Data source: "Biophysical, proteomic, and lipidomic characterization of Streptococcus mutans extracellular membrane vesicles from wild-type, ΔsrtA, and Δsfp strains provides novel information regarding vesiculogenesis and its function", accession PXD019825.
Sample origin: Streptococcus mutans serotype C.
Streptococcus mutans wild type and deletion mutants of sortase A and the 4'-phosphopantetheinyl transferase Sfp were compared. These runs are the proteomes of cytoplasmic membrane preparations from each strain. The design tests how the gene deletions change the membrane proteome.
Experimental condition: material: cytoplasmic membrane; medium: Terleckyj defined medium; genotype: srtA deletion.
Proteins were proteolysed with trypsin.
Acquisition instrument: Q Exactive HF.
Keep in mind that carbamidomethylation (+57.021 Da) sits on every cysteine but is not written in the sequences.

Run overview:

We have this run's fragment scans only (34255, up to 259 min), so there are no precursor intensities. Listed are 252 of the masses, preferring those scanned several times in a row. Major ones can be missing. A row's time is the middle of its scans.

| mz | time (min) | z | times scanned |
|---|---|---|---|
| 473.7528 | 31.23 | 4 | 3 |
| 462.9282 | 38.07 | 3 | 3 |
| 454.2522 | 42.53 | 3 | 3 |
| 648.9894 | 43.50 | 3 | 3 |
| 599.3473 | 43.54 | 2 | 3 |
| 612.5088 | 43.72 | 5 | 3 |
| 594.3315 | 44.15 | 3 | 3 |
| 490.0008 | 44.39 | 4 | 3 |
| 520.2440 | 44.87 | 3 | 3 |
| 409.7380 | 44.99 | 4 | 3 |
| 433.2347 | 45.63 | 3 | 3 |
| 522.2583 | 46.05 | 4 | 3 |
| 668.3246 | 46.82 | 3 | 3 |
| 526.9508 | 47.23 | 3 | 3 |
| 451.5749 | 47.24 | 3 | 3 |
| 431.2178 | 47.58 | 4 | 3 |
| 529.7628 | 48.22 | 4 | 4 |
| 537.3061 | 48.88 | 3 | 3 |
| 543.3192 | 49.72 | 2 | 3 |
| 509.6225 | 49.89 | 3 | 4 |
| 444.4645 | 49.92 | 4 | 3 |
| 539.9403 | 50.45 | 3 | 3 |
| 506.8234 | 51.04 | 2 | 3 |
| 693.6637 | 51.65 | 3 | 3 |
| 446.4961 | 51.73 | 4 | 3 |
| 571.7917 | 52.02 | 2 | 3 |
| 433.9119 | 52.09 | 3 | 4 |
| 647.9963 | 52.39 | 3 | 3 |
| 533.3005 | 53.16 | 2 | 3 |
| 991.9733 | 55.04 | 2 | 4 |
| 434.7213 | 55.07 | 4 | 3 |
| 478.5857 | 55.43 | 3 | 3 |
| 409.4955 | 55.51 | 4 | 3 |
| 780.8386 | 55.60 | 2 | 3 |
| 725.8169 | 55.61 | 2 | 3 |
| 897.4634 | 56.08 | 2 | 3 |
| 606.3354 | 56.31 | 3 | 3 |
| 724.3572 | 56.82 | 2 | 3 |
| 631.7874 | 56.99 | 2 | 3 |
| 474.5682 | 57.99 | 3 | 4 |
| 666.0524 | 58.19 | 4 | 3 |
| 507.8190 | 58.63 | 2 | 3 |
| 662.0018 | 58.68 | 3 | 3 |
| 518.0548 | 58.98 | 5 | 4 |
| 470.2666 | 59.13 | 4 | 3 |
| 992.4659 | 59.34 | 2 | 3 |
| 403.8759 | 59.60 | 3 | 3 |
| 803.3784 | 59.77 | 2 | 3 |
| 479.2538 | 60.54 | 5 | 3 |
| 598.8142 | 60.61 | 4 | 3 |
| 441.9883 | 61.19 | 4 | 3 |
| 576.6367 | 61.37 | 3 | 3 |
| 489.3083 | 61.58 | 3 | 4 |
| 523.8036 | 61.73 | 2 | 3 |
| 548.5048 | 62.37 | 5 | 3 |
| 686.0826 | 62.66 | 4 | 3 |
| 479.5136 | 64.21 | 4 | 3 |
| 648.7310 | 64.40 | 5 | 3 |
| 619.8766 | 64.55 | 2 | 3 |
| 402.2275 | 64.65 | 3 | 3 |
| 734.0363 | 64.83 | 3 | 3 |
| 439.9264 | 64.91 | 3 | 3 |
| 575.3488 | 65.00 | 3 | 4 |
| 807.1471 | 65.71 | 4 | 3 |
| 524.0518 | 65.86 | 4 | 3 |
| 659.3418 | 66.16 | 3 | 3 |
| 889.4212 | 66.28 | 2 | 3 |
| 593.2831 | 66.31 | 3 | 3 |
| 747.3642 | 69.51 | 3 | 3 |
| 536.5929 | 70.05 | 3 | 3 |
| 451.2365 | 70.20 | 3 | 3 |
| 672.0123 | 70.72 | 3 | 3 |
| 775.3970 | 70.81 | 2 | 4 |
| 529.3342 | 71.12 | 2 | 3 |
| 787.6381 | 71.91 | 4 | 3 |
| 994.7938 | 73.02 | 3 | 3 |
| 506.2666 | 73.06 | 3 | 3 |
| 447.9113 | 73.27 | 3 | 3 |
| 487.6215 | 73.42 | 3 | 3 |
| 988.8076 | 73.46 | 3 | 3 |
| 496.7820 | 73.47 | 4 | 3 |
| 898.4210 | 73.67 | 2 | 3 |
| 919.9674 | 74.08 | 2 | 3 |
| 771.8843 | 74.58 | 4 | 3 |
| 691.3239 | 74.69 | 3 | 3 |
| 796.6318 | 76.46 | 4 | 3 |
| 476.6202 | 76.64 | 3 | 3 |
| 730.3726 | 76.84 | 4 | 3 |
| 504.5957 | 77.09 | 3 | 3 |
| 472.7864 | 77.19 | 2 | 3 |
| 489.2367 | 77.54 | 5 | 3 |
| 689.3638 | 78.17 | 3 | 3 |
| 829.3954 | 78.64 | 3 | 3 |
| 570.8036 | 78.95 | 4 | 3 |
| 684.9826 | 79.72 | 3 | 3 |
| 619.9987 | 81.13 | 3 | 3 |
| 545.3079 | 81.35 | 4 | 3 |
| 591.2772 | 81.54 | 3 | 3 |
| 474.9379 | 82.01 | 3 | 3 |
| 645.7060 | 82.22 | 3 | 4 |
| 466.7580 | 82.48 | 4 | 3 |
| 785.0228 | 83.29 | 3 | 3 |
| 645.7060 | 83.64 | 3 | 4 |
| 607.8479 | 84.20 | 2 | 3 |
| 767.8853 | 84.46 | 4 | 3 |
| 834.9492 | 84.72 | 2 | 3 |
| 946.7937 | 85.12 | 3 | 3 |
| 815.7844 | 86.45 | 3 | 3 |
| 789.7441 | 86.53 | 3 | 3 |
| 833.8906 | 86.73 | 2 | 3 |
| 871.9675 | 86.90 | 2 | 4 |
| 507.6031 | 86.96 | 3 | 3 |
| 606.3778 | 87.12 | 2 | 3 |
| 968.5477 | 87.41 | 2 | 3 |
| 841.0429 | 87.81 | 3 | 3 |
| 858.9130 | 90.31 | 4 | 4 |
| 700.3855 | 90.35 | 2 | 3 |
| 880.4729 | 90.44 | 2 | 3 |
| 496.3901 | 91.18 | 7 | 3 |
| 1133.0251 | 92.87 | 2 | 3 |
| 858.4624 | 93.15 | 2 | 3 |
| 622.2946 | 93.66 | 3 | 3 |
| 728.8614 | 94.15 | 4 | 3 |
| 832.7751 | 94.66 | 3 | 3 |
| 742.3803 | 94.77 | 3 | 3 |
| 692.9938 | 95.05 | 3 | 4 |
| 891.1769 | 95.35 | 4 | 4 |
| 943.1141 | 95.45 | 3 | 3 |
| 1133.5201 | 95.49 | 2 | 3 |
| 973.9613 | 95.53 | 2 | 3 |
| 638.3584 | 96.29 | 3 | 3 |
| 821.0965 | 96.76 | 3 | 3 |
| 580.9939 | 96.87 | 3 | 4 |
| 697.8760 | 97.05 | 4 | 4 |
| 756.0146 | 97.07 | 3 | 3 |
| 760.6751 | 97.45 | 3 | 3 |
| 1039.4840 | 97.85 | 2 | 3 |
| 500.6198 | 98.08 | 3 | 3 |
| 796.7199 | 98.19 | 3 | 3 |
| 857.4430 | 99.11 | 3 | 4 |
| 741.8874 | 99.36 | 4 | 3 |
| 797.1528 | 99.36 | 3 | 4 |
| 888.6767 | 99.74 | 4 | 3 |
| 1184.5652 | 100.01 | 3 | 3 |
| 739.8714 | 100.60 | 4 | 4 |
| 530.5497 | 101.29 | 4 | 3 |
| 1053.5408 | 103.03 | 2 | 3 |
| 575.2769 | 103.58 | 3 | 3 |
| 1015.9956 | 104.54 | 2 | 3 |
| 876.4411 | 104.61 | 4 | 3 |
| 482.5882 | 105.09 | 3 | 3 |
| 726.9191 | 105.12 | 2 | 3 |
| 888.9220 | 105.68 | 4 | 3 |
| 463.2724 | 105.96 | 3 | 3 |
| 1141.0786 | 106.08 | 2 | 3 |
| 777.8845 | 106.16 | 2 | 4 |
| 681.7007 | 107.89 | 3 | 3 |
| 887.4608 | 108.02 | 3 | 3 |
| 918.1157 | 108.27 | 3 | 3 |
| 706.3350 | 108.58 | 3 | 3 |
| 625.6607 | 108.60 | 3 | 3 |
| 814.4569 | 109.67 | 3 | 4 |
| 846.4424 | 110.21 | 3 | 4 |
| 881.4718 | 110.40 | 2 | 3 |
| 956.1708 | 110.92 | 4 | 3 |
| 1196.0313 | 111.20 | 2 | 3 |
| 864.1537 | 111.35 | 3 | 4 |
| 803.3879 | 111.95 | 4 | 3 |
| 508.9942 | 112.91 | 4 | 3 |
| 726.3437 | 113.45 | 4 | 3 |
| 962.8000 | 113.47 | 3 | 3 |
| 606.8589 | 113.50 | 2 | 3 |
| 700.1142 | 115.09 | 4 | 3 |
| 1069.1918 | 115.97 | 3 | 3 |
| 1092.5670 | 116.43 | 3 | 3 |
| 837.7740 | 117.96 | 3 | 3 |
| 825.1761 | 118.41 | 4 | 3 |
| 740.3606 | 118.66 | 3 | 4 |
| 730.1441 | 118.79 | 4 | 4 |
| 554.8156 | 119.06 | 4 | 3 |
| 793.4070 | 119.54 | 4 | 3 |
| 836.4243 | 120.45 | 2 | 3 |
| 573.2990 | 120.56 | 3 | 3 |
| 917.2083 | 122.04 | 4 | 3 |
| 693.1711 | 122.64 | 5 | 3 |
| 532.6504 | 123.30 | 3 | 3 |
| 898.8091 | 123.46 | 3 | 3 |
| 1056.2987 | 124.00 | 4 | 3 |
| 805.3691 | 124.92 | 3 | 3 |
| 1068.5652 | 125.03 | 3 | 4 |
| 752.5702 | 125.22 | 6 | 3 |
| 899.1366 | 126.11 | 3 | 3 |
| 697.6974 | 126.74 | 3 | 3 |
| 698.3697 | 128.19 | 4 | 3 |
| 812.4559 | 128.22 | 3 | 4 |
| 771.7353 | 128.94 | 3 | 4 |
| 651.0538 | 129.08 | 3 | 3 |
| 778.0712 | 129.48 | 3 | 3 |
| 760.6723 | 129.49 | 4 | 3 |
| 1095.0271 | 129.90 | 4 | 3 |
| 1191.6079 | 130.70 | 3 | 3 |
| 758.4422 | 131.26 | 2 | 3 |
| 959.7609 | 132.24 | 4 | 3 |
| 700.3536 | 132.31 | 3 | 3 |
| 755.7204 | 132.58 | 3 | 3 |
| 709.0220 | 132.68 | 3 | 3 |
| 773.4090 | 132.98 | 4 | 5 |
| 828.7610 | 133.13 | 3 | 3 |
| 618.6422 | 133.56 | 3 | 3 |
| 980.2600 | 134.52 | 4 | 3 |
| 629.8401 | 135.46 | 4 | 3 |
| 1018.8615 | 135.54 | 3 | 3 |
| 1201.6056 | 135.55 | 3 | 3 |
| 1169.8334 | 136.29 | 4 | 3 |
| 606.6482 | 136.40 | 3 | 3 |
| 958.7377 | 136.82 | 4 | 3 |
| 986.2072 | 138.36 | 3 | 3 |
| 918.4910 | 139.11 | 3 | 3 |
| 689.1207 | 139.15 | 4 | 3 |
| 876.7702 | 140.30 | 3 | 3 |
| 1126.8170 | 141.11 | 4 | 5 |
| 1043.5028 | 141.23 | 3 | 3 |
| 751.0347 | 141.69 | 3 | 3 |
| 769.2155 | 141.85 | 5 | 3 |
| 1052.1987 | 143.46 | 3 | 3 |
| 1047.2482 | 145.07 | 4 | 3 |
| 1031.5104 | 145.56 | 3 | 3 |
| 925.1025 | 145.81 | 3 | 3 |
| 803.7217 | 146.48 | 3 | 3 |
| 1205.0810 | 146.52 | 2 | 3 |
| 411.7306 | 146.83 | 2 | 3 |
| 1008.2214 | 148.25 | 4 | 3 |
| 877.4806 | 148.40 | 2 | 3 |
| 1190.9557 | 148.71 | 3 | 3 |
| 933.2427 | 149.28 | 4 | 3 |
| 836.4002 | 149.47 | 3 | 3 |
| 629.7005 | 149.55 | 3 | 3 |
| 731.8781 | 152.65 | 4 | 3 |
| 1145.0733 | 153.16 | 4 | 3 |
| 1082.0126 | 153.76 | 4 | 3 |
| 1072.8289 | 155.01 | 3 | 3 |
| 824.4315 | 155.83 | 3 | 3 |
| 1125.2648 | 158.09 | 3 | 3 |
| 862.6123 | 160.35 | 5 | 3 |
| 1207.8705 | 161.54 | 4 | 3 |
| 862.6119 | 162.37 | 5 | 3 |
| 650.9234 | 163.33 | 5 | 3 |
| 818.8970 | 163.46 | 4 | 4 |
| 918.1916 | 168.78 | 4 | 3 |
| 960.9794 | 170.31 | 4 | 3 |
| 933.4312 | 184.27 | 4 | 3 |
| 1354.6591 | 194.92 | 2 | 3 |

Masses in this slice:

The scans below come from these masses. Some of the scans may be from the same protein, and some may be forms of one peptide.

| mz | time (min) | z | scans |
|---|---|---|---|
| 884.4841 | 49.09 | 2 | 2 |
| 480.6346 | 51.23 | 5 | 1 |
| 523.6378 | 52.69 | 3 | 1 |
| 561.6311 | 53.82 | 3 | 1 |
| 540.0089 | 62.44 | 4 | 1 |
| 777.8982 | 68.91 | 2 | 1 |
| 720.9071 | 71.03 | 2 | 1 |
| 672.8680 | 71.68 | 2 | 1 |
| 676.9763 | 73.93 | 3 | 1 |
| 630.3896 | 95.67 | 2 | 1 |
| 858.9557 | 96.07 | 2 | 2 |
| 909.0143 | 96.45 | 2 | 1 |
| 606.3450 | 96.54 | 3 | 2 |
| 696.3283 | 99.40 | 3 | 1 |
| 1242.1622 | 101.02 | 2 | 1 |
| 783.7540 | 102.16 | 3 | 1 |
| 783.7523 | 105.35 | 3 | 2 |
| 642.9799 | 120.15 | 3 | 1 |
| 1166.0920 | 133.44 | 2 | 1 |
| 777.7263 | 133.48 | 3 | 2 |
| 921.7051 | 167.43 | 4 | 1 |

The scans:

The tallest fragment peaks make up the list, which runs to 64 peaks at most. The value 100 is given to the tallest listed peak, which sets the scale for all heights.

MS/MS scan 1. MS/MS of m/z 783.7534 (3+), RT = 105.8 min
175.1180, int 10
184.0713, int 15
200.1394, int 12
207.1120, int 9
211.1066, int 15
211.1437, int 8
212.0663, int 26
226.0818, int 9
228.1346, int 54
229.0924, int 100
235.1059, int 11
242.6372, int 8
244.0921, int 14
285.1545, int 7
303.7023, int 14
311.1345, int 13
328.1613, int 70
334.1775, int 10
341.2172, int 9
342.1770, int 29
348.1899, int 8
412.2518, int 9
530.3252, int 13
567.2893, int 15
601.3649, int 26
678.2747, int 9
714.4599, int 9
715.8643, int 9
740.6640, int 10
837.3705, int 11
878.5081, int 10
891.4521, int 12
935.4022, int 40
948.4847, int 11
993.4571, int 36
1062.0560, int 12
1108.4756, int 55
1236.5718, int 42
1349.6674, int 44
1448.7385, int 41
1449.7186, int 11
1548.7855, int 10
Explained peaks:
175.12 → y1
837.37 → y6
993.46 → y8
1108.48 → y9
1236.57 → y10
1349.67 → y11
1448.74 → y12
891.45 → y15²⁺
228.13 → b2
342.18 → b3
715.86 → y12-H2O²⁺
211.11 → b2-NH3
200.14 → a2
207.11 → AY-CO internal
235.11 → AY internal
334.18 → AYV internal
341.22 → NLL internal
348.19 → LAY internal
412.25 → NLLA internal
Ranking:
  VQNLLAYVVLKDGVEEQFER 0.99
Source protein: D-alanine--D-alanyl carrier protein ligase (dltA, Q53526)

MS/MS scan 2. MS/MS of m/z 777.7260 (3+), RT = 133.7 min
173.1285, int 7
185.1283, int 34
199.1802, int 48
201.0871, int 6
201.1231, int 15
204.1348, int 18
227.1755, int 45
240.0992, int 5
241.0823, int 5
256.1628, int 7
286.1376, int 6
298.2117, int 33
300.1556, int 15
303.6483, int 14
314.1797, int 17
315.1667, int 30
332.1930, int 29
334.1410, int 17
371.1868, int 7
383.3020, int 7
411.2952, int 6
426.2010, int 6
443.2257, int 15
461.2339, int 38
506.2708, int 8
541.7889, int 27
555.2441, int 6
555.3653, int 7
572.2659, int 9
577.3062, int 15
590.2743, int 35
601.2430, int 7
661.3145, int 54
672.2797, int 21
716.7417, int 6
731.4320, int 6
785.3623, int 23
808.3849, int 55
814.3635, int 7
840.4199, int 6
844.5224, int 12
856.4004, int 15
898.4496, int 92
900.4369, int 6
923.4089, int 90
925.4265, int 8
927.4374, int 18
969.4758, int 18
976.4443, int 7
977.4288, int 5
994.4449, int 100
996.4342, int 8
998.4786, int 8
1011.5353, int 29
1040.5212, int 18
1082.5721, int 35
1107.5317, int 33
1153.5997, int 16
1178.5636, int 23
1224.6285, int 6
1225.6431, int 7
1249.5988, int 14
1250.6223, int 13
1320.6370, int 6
Explained peaks:
204.13 → y2
332.19 → y3
461.23 → y4
590.27 → y5
661.31 → y6
808.38 → y7
923.41 → y8
994.44 → y9
1107.53 → y10
1178.56 → y11
1249.60 → y12
1320.64 → y13
227.18 → b2
298.21 → b3
411.30 → b4
898.45 → b8
1011.54 → b9
1082.57 → b10
1153.60 → b11
1224.63 → b12
314.18 → y3-H2O
315.17 → y3-NH3
443.23 → y4-H2O
572.27 → y5-H2O
976.44 → y9-H2O
977.43 → y9-NH3
199.18 → a2
383.30 → a4
185.13 → LA internal
201.09 → AE internal
256.16 → LAA internal
300.16 → DLA internal
334.14 → ADF internal
Ranking:
  ILAIEDQDLAAALADFAEEQGK 0.99
Source protein: N5-carboxyaminoimidazole ribonucleotide mutase (purE, A0AAX1K792)

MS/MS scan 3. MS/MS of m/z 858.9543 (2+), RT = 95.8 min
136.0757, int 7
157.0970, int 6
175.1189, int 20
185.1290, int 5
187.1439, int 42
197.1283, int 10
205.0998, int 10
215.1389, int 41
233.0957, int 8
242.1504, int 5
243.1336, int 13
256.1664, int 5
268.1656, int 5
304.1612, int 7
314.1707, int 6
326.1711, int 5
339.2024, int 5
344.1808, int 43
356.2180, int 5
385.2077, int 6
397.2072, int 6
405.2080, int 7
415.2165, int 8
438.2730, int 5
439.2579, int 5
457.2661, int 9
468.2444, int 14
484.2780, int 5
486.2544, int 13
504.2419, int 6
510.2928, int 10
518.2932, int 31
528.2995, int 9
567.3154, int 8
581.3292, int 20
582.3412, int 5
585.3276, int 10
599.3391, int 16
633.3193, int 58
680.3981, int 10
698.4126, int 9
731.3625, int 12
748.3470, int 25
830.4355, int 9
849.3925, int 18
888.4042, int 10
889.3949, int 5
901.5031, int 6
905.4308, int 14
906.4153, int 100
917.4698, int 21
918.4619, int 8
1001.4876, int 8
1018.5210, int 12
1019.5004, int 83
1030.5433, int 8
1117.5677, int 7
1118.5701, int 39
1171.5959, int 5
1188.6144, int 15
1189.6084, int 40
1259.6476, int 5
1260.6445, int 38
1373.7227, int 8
Explained peaks: -
Ranking: no reliable match

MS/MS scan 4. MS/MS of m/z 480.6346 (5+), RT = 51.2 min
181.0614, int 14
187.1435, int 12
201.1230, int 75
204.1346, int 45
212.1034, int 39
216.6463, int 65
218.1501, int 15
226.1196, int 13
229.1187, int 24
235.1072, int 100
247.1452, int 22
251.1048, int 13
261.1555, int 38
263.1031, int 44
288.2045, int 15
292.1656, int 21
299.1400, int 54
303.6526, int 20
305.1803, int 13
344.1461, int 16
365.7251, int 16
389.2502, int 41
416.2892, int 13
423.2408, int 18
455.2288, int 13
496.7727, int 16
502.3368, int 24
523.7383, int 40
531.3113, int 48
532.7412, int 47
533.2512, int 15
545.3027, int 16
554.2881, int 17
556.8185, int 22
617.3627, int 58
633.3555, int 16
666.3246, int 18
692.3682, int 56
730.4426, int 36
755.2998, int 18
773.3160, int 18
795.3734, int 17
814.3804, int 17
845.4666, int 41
Explained peaks:
261.16 → y2
389.25 → y3
502.34 → y4
617.36 → y5
730.44 → y6
365.73 → y6²⁺
845.47 → y7
423.24 → y7²⁺
496.77 → y8²⁺
554.29 → y9²⁺
292.17 → b2
814.38 → b7
532.74 → b9²⁺
523.74 → b9-H2O²⁺
344.15 → VED internal
Ranking:
  KYPNSSHYSVEDFDLDIKNK 0.99
Source protein: Multiple sugar-binding transport ATP-binding protein MsmK (msmK, Q00752)

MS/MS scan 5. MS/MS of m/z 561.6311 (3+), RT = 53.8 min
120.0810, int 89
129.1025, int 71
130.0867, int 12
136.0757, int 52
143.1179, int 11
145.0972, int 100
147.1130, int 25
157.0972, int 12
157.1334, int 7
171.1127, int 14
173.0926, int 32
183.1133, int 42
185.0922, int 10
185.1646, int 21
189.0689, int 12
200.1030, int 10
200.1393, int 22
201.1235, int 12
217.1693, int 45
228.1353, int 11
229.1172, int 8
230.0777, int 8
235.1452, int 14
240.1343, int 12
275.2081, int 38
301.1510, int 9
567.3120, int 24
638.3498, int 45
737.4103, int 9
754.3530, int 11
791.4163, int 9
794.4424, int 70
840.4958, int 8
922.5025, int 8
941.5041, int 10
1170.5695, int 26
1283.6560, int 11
Explained peaks:
147.11 → y1
275.21 → y2
567.31 → y4
638.35 → y5
737.41 → y6
794.44 → y7
941.50 → y8
1170.57 → y10
1283.66 → y11
791.42 → y14²⁺
173.09 → b2
301.15 → b3
129.10 → y1-H2O
130.09 → y1-NH3
145.10 → a2
143.12 → VA-CO internal
157.10 → GV internal
171.11 → VA internal
200.10 → AQ internal
200.14 → QV-CO internal
201.12 → LD-CO internal
228.14 → QV internal
229.12 → LD internal
230.08 → DN internal
120.08 → Imm-F
136.08 → Imm-Y
Ranking:
  TAQVLDNFGVAYEKK 0.99
Source protein: N5-carboxyaminoimidazole ribonucleotide mutase (purE, A0AAX1K792)

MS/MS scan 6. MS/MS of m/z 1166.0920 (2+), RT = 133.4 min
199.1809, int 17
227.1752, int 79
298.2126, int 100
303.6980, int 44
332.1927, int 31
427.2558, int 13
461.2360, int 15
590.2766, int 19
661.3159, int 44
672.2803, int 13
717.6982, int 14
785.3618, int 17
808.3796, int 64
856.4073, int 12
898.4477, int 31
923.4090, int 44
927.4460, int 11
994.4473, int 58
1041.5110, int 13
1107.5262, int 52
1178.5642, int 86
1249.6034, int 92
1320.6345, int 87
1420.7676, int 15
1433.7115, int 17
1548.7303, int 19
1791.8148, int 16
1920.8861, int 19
The same neutral mass as scan 2, in a different charge state and at about the same time. The peaks in common include scan 2's y6, y7, y8, y9, y10, y11, y12 and y13.
Explained peaks:
332.19 → y3
461.24 → y4
590.28 → y5
661.32 → y6
808.38 → y7
923.41 → y8
994.45 → y9
1107.53 → y10
1178.56 → y11
1249.60 → y12
1320.63 → y13
1433.71 → y14
1548.73 → y15
1791.81 → y17
1920.89 → y18
227.18 → b2
298.21 → b3
898.45 → b8
199.18 → a2
427.26 → LAIE internal
Ranking:
  ILAIEDQDLAAALADFAEEQGK 0.99
Source protein: N5-carboxyaminoimidazole ribonucleotide mutase (purE, A0AAX1K792)

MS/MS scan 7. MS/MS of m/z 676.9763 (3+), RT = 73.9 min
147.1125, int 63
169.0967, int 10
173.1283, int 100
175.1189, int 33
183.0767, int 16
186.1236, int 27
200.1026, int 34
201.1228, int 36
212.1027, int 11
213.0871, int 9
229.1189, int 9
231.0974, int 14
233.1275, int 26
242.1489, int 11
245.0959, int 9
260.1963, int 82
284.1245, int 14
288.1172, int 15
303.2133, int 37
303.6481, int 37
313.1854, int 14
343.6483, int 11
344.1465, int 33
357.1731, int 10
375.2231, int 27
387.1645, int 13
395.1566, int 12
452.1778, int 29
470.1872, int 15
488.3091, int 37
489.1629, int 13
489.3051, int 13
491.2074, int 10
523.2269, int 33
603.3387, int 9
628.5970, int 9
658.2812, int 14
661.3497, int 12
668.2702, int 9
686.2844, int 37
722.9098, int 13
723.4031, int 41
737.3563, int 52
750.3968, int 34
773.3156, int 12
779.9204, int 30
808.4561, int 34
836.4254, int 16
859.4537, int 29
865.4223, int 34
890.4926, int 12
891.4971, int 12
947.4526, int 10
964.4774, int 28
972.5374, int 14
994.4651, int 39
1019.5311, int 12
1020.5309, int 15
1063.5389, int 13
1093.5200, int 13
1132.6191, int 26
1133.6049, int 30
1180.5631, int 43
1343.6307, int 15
Explained peaks:
147.11 → y1
260.20 → y2
375.22 → y3
488.31 → y4
603.34 → y5
750.40 → y6
865.42 → y7
994.47 → y8
1093.52 → y9
1180.56 → y10
1343.63 → y11
686.28 → b6
343.65 → b6²⁺
668.27 → b6-H2O
233.13 → a2
344.15 → VED internal
523.23 → PNSSH internal
Ranking:
  YPNSSHYSVEDFDLDIK 0.99
Source protein: Multiple sugar-binding transport ATP-binding protein MsmK (msmK, Q00752)

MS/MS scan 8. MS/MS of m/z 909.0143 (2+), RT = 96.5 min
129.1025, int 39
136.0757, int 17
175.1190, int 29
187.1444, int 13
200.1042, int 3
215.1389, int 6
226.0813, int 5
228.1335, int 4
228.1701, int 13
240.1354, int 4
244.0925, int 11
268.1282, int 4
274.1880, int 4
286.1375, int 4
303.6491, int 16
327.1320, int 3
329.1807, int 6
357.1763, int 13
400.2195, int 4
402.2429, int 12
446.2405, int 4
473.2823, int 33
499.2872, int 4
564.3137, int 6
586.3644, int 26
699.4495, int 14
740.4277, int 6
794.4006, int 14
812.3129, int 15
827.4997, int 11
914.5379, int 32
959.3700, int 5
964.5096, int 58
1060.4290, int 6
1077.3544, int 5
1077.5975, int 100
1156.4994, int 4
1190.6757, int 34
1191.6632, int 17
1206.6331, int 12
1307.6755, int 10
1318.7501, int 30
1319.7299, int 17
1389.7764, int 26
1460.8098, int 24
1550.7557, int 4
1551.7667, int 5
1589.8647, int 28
Explained peaks:
175.12 → y1
564.31 → y4
794.40 → y6
964.51 → y8
1077.60 → y9
1190.68 → y10
1318.75 → y11
1389.78 → y12
1460.81 → y13
1589.86 → y14
228.17 → b2
499.29 → b5
740.43 → b7
400.22 → y3-NH3
187.14 → LT-CO internal
200.10 → AQ internal
215.14 → LT internal
329.18 → KEA internal
Ranking:
  VKEAAQILGLTEFLER 0.99
Source protein: Multiple sugar-binding transport ATP-binding protein MsmK (msmK, Q00752)
Apparently also in the isolation window: CPHCGTVFTINETEYSQLLAQVR, 3+, precursor 908.44. Ions: y2 274.19, y3 402.24, y4 473.28, y5 586.36, y6 699.45, b7 812.31, y8 914.54, b9 1060.43

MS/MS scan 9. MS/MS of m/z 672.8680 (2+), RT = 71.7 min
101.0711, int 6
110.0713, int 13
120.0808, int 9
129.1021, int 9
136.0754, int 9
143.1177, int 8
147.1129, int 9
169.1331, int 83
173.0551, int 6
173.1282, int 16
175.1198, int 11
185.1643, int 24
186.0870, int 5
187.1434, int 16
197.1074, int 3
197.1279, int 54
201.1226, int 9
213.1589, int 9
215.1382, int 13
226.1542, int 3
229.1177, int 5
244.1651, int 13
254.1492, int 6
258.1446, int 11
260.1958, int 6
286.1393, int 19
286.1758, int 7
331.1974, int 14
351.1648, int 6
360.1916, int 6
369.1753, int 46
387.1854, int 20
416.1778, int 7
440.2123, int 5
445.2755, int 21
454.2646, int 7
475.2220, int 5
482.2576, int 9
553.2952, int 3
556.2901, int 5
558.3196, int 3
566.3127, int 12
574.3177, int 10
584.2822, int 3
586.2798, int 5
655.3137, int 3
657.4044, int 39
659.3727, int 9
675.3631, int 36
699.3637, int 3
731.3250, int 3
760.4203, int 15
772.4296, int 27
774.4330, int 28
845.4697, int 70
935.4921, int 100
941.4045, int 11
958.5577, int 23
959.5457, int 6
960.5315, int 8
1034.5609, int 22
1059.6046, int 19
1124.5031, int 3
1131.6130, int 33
Explained peaks:
147.11 → y1
260.20 → y2
445.28 → y4
574.32 → y5
675.36 → y6
774.43 → y7
845.47 → y8
958.56 → y9
1059.60 → y10
173.06 → b2
286.14 → b3
387.19 → b4
129.10 → y1-H2O
369.18 → b4-H2O
482.26 → b5-H2O
553.30 → b6-H2O
258.14 → a3
286.18 → TIA internal
416.18 → TEGQ internal
101.07 → Imm-Q
Ranking:
  DGLTIAVTEGQLK 0.90
Source protein: Multiple sugar-binding transport ATP-binding protein MsmK (msmK, Q00752)
Apparently also in the isolation window: LDFAHANDGISLTTQVSPK, 3+, precursor 672.01. Ions: b2 229.12, y2 244.17, y3 331.20, y5 558.32, b5 584.28, b6 655.31, y6 659.37, y7 760.42, b9 941.40, y9 960.53

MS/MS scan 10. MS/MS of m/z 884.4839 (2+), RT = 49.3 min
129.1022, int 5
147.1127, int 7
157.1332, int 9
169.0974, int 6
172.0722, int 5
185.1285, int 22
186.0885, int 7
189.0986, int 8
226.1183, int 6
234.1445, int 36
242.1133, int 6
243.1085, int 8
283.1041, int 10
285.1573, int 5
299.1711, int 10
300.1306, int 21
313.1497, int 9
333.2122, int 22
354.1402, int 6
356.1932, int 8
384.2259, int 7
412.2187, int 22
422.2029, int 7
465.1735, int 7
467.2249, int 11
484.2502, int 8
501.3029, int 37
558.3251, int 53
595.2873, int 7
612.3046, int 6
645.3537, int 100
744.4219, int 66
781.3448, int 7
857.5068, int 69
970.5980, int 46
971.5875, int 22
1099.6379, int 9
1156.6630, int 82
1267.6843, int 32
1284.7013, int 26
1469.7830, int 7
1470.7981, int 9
Explained peaks:
147.11 → y1
234.14 → y2
333.21 → y3
501.30 → y5
558.33 → y6
645.35 → y7
744.42 → y8
857.51 → y9
970.60 → y10
1099.64 → y11
1156.66 → y12
1284.70 → y13
1469.78 → y15
185.13 → b2
299.17 → b3
356.19 → b4
484.25 → b5
612.30 → b6
129.10 → y1-H2O
467.22 → b5-NH3
595.29 → b6-NH3
781.34 → b8-NH3
157.13 → a2
169.10 → PA internal
172.07 → NG internal
186.09 → AN internal
226.12 → GPA internal
242.11 → SGP internal
243.11 → ANG internal
300.13 → NGQ internal
313.15 → SGPA internal
1470.80 → y15+i
Ranking:
  LANGQQGEIIVSGPAVSK 0.99
Source protein: D-alanine--D-alanyl carrier protein ligase (dltA, Q53526)

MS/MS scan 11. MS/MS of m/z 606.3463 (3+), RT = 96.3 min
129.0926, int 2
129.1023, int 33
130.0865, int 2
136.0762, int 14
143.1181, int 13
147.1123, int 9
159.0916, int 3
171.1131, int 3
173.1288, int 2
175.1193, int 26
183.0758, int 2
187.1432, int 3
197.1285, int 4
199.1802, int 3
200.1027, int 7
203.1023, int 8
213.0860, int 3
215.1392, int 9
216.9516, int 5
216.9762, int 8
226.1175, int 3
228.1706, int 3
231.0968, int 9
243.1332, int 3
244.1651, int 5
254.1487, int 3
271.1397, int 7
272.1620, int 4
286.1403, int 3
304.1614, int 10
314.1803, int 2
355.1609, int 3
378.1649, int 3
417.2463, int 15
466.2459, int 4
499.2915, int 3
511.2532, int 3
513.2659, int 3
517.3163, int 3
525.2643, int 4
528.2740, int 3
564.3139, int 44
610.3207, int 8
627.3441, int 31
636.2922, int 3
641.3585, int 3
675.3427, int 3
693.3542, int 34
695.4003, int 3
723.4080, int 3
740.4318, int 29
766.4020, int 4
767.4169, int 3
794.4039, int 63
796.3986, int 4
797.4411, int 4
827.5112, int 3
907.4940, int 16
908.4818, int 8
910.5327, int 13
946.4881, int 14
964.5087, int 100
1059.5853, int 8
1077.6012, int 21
The same neutral mass as scan 8, in a different charge state and at about the same time. Recurring here: that scan's b2, b5, b7, y1, y4, y6, y8 and y9.
Explained peaks:
175.12 → y1
304.16 → y2
417.25 → y3
564.31 → y4
693.35 → y5
794.40 → y6
907.49 → y7
964.51 → y8
1077.60 → y9
695.40 → y12²⁺
228.17 → b2
499.29 → b5
627.34 → b6
314.18 → b6²⁺
740.43 → b7
910.53 → b9
675.34 → y5-H2O
946.49 → y8-H2O
1059.59 → y9-H2O
610.32 → b6-NH3
723.41 → b7-NH3
143.12 → LG-CO internal
171.11 → LG internal
187.14 → LT-CO internal
197.13 → LT-H2O internal
200.10 → AQ internal
203.10 → TE-CO internal
213.09 → TE-H2O internal
215.14 → LT internal
231.10 → TE internal
243.13 → LE internal
254.15 → GLT-H2O internal
271.14 → AAQ internal
272.16 → GLT internal
378.16 → TEF internal
Ranking:
  VKEAAQILGLTEFLER 0.98
Source protein: Multiple sugar-binding transport ATP-binding protein MsmK (msmK, Q00752)

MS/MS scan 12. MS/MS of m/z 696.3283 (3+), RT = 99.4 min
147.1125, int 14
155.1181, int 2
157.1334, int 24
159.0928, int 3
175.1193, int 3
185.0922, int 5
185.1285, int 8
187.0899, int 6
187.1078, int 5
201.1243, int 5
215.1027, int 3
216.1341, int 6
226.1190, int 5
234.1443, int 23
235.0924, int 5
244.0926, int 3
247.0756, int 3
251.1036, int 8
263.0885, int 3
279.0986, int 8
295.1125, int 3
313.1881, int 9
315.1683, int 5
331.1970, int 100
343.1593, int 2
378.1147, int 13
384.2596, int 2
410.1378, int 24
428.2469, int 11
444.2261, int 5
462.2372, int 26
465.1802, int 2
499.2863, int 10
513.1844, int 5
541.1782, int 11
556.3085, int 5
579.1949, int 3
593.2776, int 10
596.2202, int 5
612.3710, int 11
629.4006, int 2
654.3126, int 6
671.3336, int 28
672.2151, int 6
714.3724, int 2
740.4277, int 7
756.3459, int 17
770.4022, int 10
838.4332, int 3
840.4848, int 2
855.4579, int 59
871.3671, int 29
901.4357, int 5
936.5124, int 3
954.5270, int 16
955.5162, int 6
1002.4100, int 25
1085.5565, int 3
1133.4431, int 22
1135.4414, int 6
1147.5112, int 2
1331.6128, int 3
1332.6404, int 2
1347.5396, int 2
Explained peaks:
147.11 → y1
234.14 → y2
331.20 → y3
462.24 → y4
593.28 → y5
756.35 → y6
871.37 → y7
1002.41 → y8
1133.44 → y9
1347.54 → y11
185.13 → b2
384.26 → b4
499.29 → b5
612.37 → b6
740.43 → b7
855.46 → b8
954.53 → b9
1085.56 → b10
216.13 → y2-H2O
313.19 → y3-H2O
444.23 → y4-H2O
838.43 → b8-NH3
936.51 → b9-H2O
157.13 → a2
185.09 → PS internal
187.11 → DV-CO internal
215.10 → DV internal
235.09 → MM-CO internal
244.09 → QD internal
247.08 → MD internal
251.10 → DY-CO internal
263.09 → MM internal
279.10 → DY internal
295.11 → YM internal
315.17 → KAD internal
343.16 → QDV internal
378.11 → MMD internal
410.14 → MDY internal
428.25 → IKAD internal
541.18 → MMDY internal
Ranking:
  AIKADLQDVMMDYMMPSK 0.99
Source protein: D-alanine--D-alanyl carrier protein ligase (dltA, Q53526)

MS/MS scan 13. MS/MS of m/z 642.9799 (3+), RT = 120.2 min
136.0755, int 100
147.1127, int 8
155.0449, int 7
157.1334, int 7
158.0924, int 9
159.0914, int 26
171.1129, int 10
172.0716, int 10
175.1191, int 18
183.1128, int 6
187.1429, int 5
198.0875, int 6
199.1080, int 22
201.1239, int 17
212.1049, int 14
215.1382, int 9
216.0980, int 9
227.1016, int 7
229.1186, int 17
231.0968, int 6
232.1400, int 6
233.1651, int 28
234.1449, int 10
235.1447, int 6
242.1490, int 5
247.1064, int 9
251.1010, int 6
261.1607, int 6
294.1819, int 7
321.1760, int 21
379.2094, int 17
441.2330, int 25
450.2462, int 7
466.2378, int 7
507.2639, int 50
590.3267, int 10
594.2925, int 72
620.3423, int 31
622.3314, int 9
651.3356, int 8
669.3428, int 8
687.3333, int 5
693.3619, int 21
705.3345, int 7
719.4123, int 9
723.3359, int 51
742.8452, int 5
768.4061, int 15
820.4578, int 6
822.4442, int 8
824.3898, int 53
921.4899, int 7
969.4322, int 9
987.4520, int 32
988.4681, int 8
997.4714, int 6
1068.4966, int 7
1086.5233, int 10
Explained peaks: -
Ranking: unknown

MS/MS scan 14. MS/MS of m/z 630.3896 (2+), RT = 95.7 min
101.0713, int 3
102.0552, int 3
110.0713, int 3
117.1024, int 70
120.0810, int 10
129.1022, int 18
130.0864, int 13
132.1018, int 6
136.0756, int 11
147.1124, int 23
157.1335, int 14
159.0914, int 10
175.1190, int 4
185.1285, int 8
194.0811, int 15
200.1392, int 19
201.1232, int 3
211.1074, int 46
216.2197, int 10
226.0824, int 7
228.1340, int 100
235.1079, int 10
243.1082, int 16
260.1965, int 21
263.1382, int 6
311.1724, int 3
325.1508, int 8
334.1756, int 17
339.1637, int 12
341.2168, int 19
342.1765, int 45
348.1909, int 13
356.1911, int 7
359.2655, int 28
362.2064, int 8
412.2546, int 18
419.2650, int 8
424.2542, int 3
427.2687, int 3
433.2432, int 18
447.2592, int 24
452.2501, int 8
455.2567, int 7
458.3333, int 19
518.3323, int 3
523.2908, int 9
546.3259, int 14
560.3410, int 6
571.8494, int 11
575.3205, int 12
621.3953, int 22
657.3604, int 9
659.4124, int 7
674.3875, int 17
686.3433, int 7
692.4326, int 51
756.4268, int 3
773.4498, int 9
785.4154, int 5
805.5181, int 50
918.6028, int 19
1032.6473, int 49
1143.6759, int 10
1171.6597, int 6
Against scan 1, this peptide measures about 1089.47 Da lighter. Shared peaks include scan 1's b2 and b3. Shifted by that mass: that scan's y11 to 260.20 (y2 here), y12 to 359.27 (y3 here).
Explained peaks:
147.11 → y1
260.20 → y2
359.27 → y3
458.33 → y4
621.40 → y5
692.43 → y6
805.52 → y7
918.60 → y8
1032.65 → y9
228.13 → b2
342.18 → b3
455.26 → b4
129.10 → y1-H2O
130.09 → y1-NH3
1143.68 → y10-NH3
211.11 → b2-NH3
325.15 → b3-NH3
785.42 → b7-NH3
200.14 → a2
427.27 → a4
157.13 → LA-CO internal
185.13 → LA internal
235.11 → AY internal
243.11 → QN internal
263.14 → YV internal
334.18 → AYV internal
341.22 → NLL internal
348.19 → LAY internal
356.19 → QNL internal
362.21 → YVV internal
412.25 → NLLA internal
433.24 → AYVV internal
447.26 → LAYV internal
101.07 → Imm-Q
136.08 → Imm-Y
Ranking:
  VQNLLAYVVLK 0.99
Source protein: D-alanine--D-alanyl carrier protein ligase (dltA, Q53526)

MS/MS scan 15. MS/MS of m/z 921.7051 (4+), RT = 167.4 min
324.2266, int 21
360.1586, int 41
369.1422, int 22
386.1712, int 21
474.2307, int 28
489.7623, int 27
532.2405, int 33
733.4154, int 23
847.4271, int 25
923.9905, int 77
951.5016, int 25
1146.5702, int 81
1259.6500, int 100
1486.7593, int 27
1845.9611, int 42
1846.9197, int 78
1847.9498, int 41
Explained peaks:
847.43 → y7
1146.57 → y10
1259.65 → y11
1845.96 → y16
360.16 → b3
532.24 → b5
474.23 → PVYN internal
Ranking:
  DMIATIENFAQEQAEFPVYNILGEIHTYGELK 0.60
Source protein: D-alanine--D-alanyl carrier protein ligase (dltA, Q53526), if the peptide is right

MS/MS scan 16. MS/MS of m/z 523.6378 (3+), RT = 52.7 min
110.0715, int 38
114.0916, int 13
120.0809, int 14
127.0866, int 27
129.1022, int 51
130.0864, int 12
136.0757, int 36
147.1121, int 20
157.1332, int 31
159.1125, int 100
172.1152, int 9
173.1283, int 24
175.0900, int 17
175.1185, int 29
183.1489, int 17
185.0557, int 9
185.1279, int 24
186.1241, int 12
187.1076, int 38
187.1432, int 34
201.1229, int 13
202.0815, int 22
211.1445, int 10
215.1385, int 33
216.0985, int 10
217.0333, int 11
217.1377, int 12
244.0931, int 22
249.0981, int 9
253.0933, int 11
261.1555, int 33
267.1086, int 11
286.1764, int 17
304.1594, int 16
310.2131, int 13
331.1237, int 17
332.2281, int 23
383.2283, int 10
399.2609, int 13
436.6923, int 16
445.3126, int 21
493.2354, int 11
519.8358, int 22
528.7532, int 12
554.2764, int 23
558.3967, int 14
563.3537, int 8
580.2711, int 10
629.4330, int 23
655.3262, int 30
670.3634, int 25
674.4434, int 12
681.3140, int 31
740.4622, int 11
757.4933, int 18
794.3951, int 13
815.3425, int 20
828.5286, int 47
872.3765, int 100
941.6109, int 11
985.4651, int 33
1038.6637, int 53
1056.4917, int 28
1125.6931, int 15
Explained peaks:
147.11 → y1
332.23 → y3
445.31 → y4
558.40 → y5
629.43 → y6
757.49 → y7
828.53 → y8
941.61 → y9
1038.66 → y10
519.84 → y10²⁺
1125.69 → y11
563.35 → y11²⁺
201.12 → b2
129.10 → y1-H2O
130.09 → y1-NH3
740.46 → y7-NH3
794.40 → b8-H2O
173.13 → a2
331.12 → SNE internal
Ranking:
  ISNESPIAQALIGKK 0.99
Source protein: Transcription elongation factor GreA (greA, Q8DSP7)

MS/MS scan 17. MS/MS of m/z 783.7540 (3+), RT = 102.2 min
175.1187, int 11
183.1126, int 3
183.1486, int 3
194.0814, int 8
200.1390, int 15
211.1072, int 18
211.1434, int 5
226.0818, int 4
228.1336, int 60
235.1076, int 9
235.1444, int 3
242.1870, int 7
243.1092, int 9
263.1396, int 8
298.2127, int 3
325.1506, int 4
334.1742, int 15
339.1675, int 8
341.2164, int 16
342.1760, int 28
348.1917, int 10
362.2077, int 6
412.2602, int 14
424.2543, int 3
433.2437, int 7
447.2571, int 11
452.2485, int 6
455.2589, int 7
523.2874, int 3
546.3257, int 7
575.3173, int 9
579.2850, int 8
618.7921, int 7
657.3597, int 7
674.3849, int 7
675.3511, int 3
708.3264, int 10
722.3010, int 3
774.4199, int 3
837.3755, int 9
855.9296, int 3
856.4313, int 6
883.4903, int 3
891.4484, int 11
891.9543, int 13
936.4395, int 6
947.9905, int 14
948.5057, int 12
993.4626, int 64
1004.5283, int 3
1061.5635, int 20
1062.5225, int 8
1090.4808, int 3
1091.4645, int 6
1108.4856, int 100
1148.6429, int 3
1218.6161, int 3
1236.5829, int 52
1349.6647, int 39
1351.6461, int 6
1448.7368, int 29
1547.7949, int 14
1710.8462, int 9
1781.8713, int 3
The same precursor as scan 1, but 4 min earlier. Shared peaks include that scan's y1, y6, y8, y9, y10, y11, y12 and y15²⁺.
Explained peaks:
175.12 → y1
579.29 → y4
708.33 → y5
837.38 → y6
936.44 → y7
993.46 → y8
1108.49 → y9
1236.58 → y10
618.79 → y10²⁺
1349.66 → y11
1448.74 → y12
1547.79 → y13
774.42 → y13²⁺
1710.85 → y14
855.93 → y14²⁺
1781.87 → y15
891.45 → y15²⁺
947.99 → y16²⁺
1004.53 → y17²⁺
1061.56 → y18²⁺
228.13 → b2
342.18 → b3
455.26 → b4
1090.48 → y9-H2O
1091.46 → y9-NH3
211.11 → b2-NH3
325.15 → b3-NH3
883.49 → b8-H2O
200.14 → a2
235.11 → AY internal
235.14 → YV-CO internal
242.19 → LK internal
243.11 → QN internal
263.14 → YV internal
298.21 → LLA internal
334.17 → AYV internal
341.22 → NLL internal
348.19 → LAY internal
362.21 → YVV internal
433.24 → AYVV internal
447.26 → LAYV internal
856.43 → y14²⁺+i
891.95 → y15²⁺+i
Ranking:
  VQNLLAYVVLKDGVEEQFER 0.99
Source protein: D-alanine--D-alanyl carrier protein ligase (dltA, Q53526)

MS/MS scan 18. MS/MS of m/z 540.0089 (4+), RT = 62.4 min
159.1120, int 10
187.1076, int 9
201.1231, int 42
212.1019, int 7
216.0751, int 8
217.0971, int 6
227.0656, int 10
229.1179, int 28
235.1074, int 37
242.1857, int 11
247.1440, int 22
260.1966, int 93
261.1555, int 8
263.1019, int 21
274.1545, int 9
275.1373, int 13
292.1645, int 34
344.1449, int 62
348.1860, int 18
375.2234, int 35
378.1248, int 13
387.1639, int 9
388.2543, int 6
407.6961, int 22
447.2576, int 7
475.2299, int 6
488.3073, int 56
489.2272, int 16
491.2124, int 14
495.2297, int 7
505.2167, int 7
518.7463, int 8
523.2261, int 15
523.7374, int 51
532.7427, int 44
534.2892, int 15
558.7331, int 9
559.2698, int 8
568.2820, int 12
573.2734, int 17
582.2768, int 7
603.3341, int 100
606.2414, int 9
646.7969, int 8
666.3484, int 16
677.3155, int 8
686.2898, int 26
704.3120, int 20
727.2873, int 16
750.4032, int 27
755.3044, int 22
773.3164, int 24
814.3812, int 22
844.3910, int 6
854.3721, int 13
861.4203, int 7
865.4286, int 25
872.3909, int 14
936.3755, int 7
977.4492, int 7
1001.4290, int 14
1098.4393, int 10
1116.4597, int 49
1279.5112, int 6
Relative to scan 7, this peptide measures about 128.10 Da heavier. Recurring here: that scan's y2, y3, y4, y5, y6 and y7. Shifted by that mass, divided by the ion's charge: that scan's b6 to 814.38 (b7 here), b6²⁺ to 407.70 (b7²⁺ here).
Explained peaks:
260.20 → y2
375.22 → y3
488.31 → y4
603.33 → y5
750.40 → y6
865.43 → y7
292.16 → b2
814.38 → b7
407.70 → b7²⁺
977.45 → b8
489.23 → b8²⁺
532.74 → b9²⁺
582.28 → b10²⁺
646.80 → b11²⁺
704.31 → b12²⁺
242.19 → y2-H2O
274.15 → b2-H2O
275.14 → b2-NH3
523.74 → b9-H2O²⁺
159.11 → SV-CO internal
187.11 → SV internal
201.12 → VE-CO internal
212.10 → PN internal
229.12 → VE internal
235.11 → DF-CO internal
263.10 → DF internal
344.14 → VED internal
491.21 → VEDF internal
523.23 → PNSSH internal
686.29 → PNSSHY internal
Ranking:
  KYPNSSHYSVEDFDLDIK 0.99
Source protein: Multiple sugar-binding transport ATP-binding protein MsmK (msmK, Q00752)

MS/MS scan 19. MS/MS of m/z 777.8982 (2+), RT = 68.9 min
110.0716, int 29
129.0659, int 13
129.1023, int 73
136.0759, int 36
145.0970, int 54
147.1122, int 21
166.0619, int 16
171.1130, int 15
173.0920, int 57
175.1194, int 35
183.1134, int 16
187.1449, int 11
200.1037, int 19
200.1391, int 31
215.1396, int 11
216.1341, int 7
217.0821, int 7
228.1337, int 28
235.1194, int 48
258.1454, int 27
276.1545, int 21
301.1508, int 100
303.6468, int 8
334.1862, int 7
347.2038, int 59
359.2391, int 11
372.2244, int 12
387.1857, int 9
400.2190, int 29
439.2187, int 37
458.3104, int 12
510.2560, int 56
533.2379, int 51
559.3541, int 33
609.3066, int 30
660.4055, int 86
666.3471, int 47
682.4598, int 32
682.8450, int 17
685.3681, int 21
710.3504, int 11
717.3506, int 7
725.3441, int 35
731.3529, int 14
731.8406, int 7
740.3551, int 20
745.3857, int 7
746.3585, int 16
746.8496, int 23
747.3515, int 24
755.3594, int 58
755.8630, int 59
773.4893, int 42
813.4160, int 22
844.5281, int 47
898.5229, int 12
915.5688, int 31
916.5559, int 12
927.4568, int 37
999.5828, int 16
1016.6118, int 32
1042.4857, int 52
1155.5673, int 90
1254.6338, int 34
Relative to scan 5, this peptide measures about 128.09 Da lighter. The peaks in common include scan 5's b2, b3 and y1. Moved by the same mass: that scan's y4 to 439.22 (y3 here), y5 to 510.26 (y4 here), y7 to 666.35 (y6 here), y8 to 813.42 (y7 here), y10 to 1042.49 (y9 here).
Explained peaks:
147.11 → y1
276.15 → y2
439.22 → y3
510.26 → y4
666.35 → y6
813.42 → y7
927.46 → y8
1042.49 → y9
1155.57 → y10
1254.63 → y11
173.09 → b2
301.15 → b3
400.22 → b4
129.10 → y1-H2O
258.15 → y2-H2O
682.85 → y12-H2O²⁺
725.34 → b7-NH3
145.10 → a2
372.22 → a4
228.13 → GVA internal
136.08 → Imm-Y
Ranking:
  TAQVLDNFGVAYEK 0.90
Source protein: N5-carboxyaminoimidazole ribonucleotide mutase (purE, A0AAX1K792)
Apparently also in the isolation window: SKPHVNIGTIGHVDHGKTTLTAAITTVLAR, 4+, precursor 777.94. Ions: y1 175.12, b2 216.13, y3 359.24, y4 458.31, y5 559.35, y6 660.41, y7 773.49, y8 844.53, y10 1016.61

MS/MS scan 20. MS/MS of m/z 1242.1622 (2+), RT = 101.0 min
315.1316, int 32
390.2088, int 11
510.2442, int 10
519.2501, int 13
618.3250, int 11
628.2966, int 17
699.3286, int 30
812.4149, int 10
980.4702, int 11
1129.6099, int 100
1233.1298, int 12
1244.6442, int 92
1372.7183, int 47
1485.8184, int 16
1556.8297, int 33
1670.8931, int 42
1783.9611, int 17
Explained peaks: -
Ranking: unknown

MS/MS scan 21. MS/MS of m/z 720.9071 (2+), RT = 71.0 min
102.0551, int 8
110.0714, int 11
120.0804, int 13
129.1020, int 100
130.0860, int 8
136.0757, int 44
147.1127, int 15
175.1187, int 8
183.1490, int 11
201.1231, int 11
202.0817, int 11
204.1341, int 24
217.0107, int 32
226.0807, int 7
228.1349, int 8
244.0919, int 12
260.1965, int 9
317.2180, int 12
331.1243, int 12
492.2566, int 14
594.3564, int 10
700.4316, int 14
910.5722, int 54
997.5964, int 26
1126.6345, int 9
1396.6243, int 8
Relative to scan 16, this peptide measures about 128.09 Da lighter. The peaks in common include scan 16's b2 and y1. Shifted by that mass: scan 16's y3 to 204.13 (y2 here), y4 to 317.22 (y3 here), y8 to 700.43 (y7 here), y10 to 910.57 (y9 here), y11 to 997.60 (y10 here).
Explained peaks:
147.11 → y1
204.13 → y2
317.22 → y3
700.43 → y7
910.57 → y9
997.60 → y10
201.12 → b2
129.10 → y1-H2O
130.09 → y1-NH3
331.12 → SNE internal
594.36 → PIAQAL internal
102.06 → Imm-E
Ranking:
  ISNESPIAQALIGK 0.99
Source protein: Transcription elongation factor GreA (greA, Q8DSP7)

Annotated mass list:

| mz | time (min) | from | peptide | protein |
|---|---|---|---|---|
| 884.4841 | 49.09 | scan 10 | LANGQQGEIIVSGPAVSK | dltA |
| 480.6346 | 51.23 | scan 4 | KYPNSSHYSVEDFDLDIKNK | msmK |
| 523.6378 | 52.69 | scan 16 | ISNESPIAQALIGKK | greA |
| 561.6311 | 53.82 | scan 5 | TAQVLDNFGVAYEKK | purE |
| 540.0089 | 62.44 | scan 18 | KYPNSSHYSVEDFDLDIK | msmK |
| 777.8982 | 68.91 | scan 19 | TAQVLDNFGVAYEK | purE |
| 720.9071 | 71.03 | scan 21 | ISNESPIAQALIGK | greA |
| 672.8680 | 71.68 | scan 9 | DGLTIAVTEGQLK | msmK |
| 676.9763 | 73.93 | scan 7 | YPNSSHYSVEDFDLDIK | msmK |
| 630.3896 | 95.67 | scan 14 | VQNLLAYVVLK | dltA |
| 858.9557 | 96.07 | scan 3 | no label | - |
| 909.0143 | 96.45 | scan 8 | VKEAAQILGLTEFLER | msmK |
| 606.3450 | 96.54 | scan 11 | VKEAAQILGLTEFLER | msmK |
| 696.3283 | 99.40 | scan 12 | AIKADLQDVMMDYMMPSK | dltA |
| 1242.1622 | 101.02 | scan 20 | no label | - |
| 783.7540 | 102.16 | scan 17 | VQNLLAYVVLKDGVEEQFER | dltA |
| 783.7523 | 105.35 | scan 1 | VQNLLAYVVLKDGVEEQFER | dltA |
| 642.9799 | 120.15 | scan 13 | no label | - |
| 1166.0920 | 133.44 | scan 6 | ILAIEDQDLAAALADFAEEQGK | purE |
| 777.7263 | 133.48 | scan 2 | ILAIEDQDLAAALADFAEEQGK | purE |
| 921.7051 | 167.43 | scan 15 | DMIATIENFAQEQAEFPVYNILGEIHTYGELK (uncertain) | dltA, if the peptide is right |

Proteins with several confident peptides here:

- Scans 1, 10, 12, 14 and 17: 4 peptides of D-alanine--D-alanyl carrier protein ligase (dltA, Q53526). These scans cover residues 346-363, 446-465 and 472-489 of its 516 residues. Scan 15 may belong here too.
- Scans 2, 5, 6 and 19: 3 peptides of N5-carboxyaminoimidazole ribonucleotide mutase (purE, A0AAX1K792). These scans cover residues 25-39 and 135-156 of its 166 residues.
- Scans 4, 7, 8, 9, 11 and 18: 5 peptides of Multiple sugar-binding transport ATP-binding protein MsmK (msmK, Q00752). These scans cover residues 12-31, 116-131 and 267-279 of its 377 residues.
- Scans 16 and 21: 2 peptides of Transcription elongation factor GreA (greA, Q8DSP7). These scans cover residues 121-135 of its 160 residues.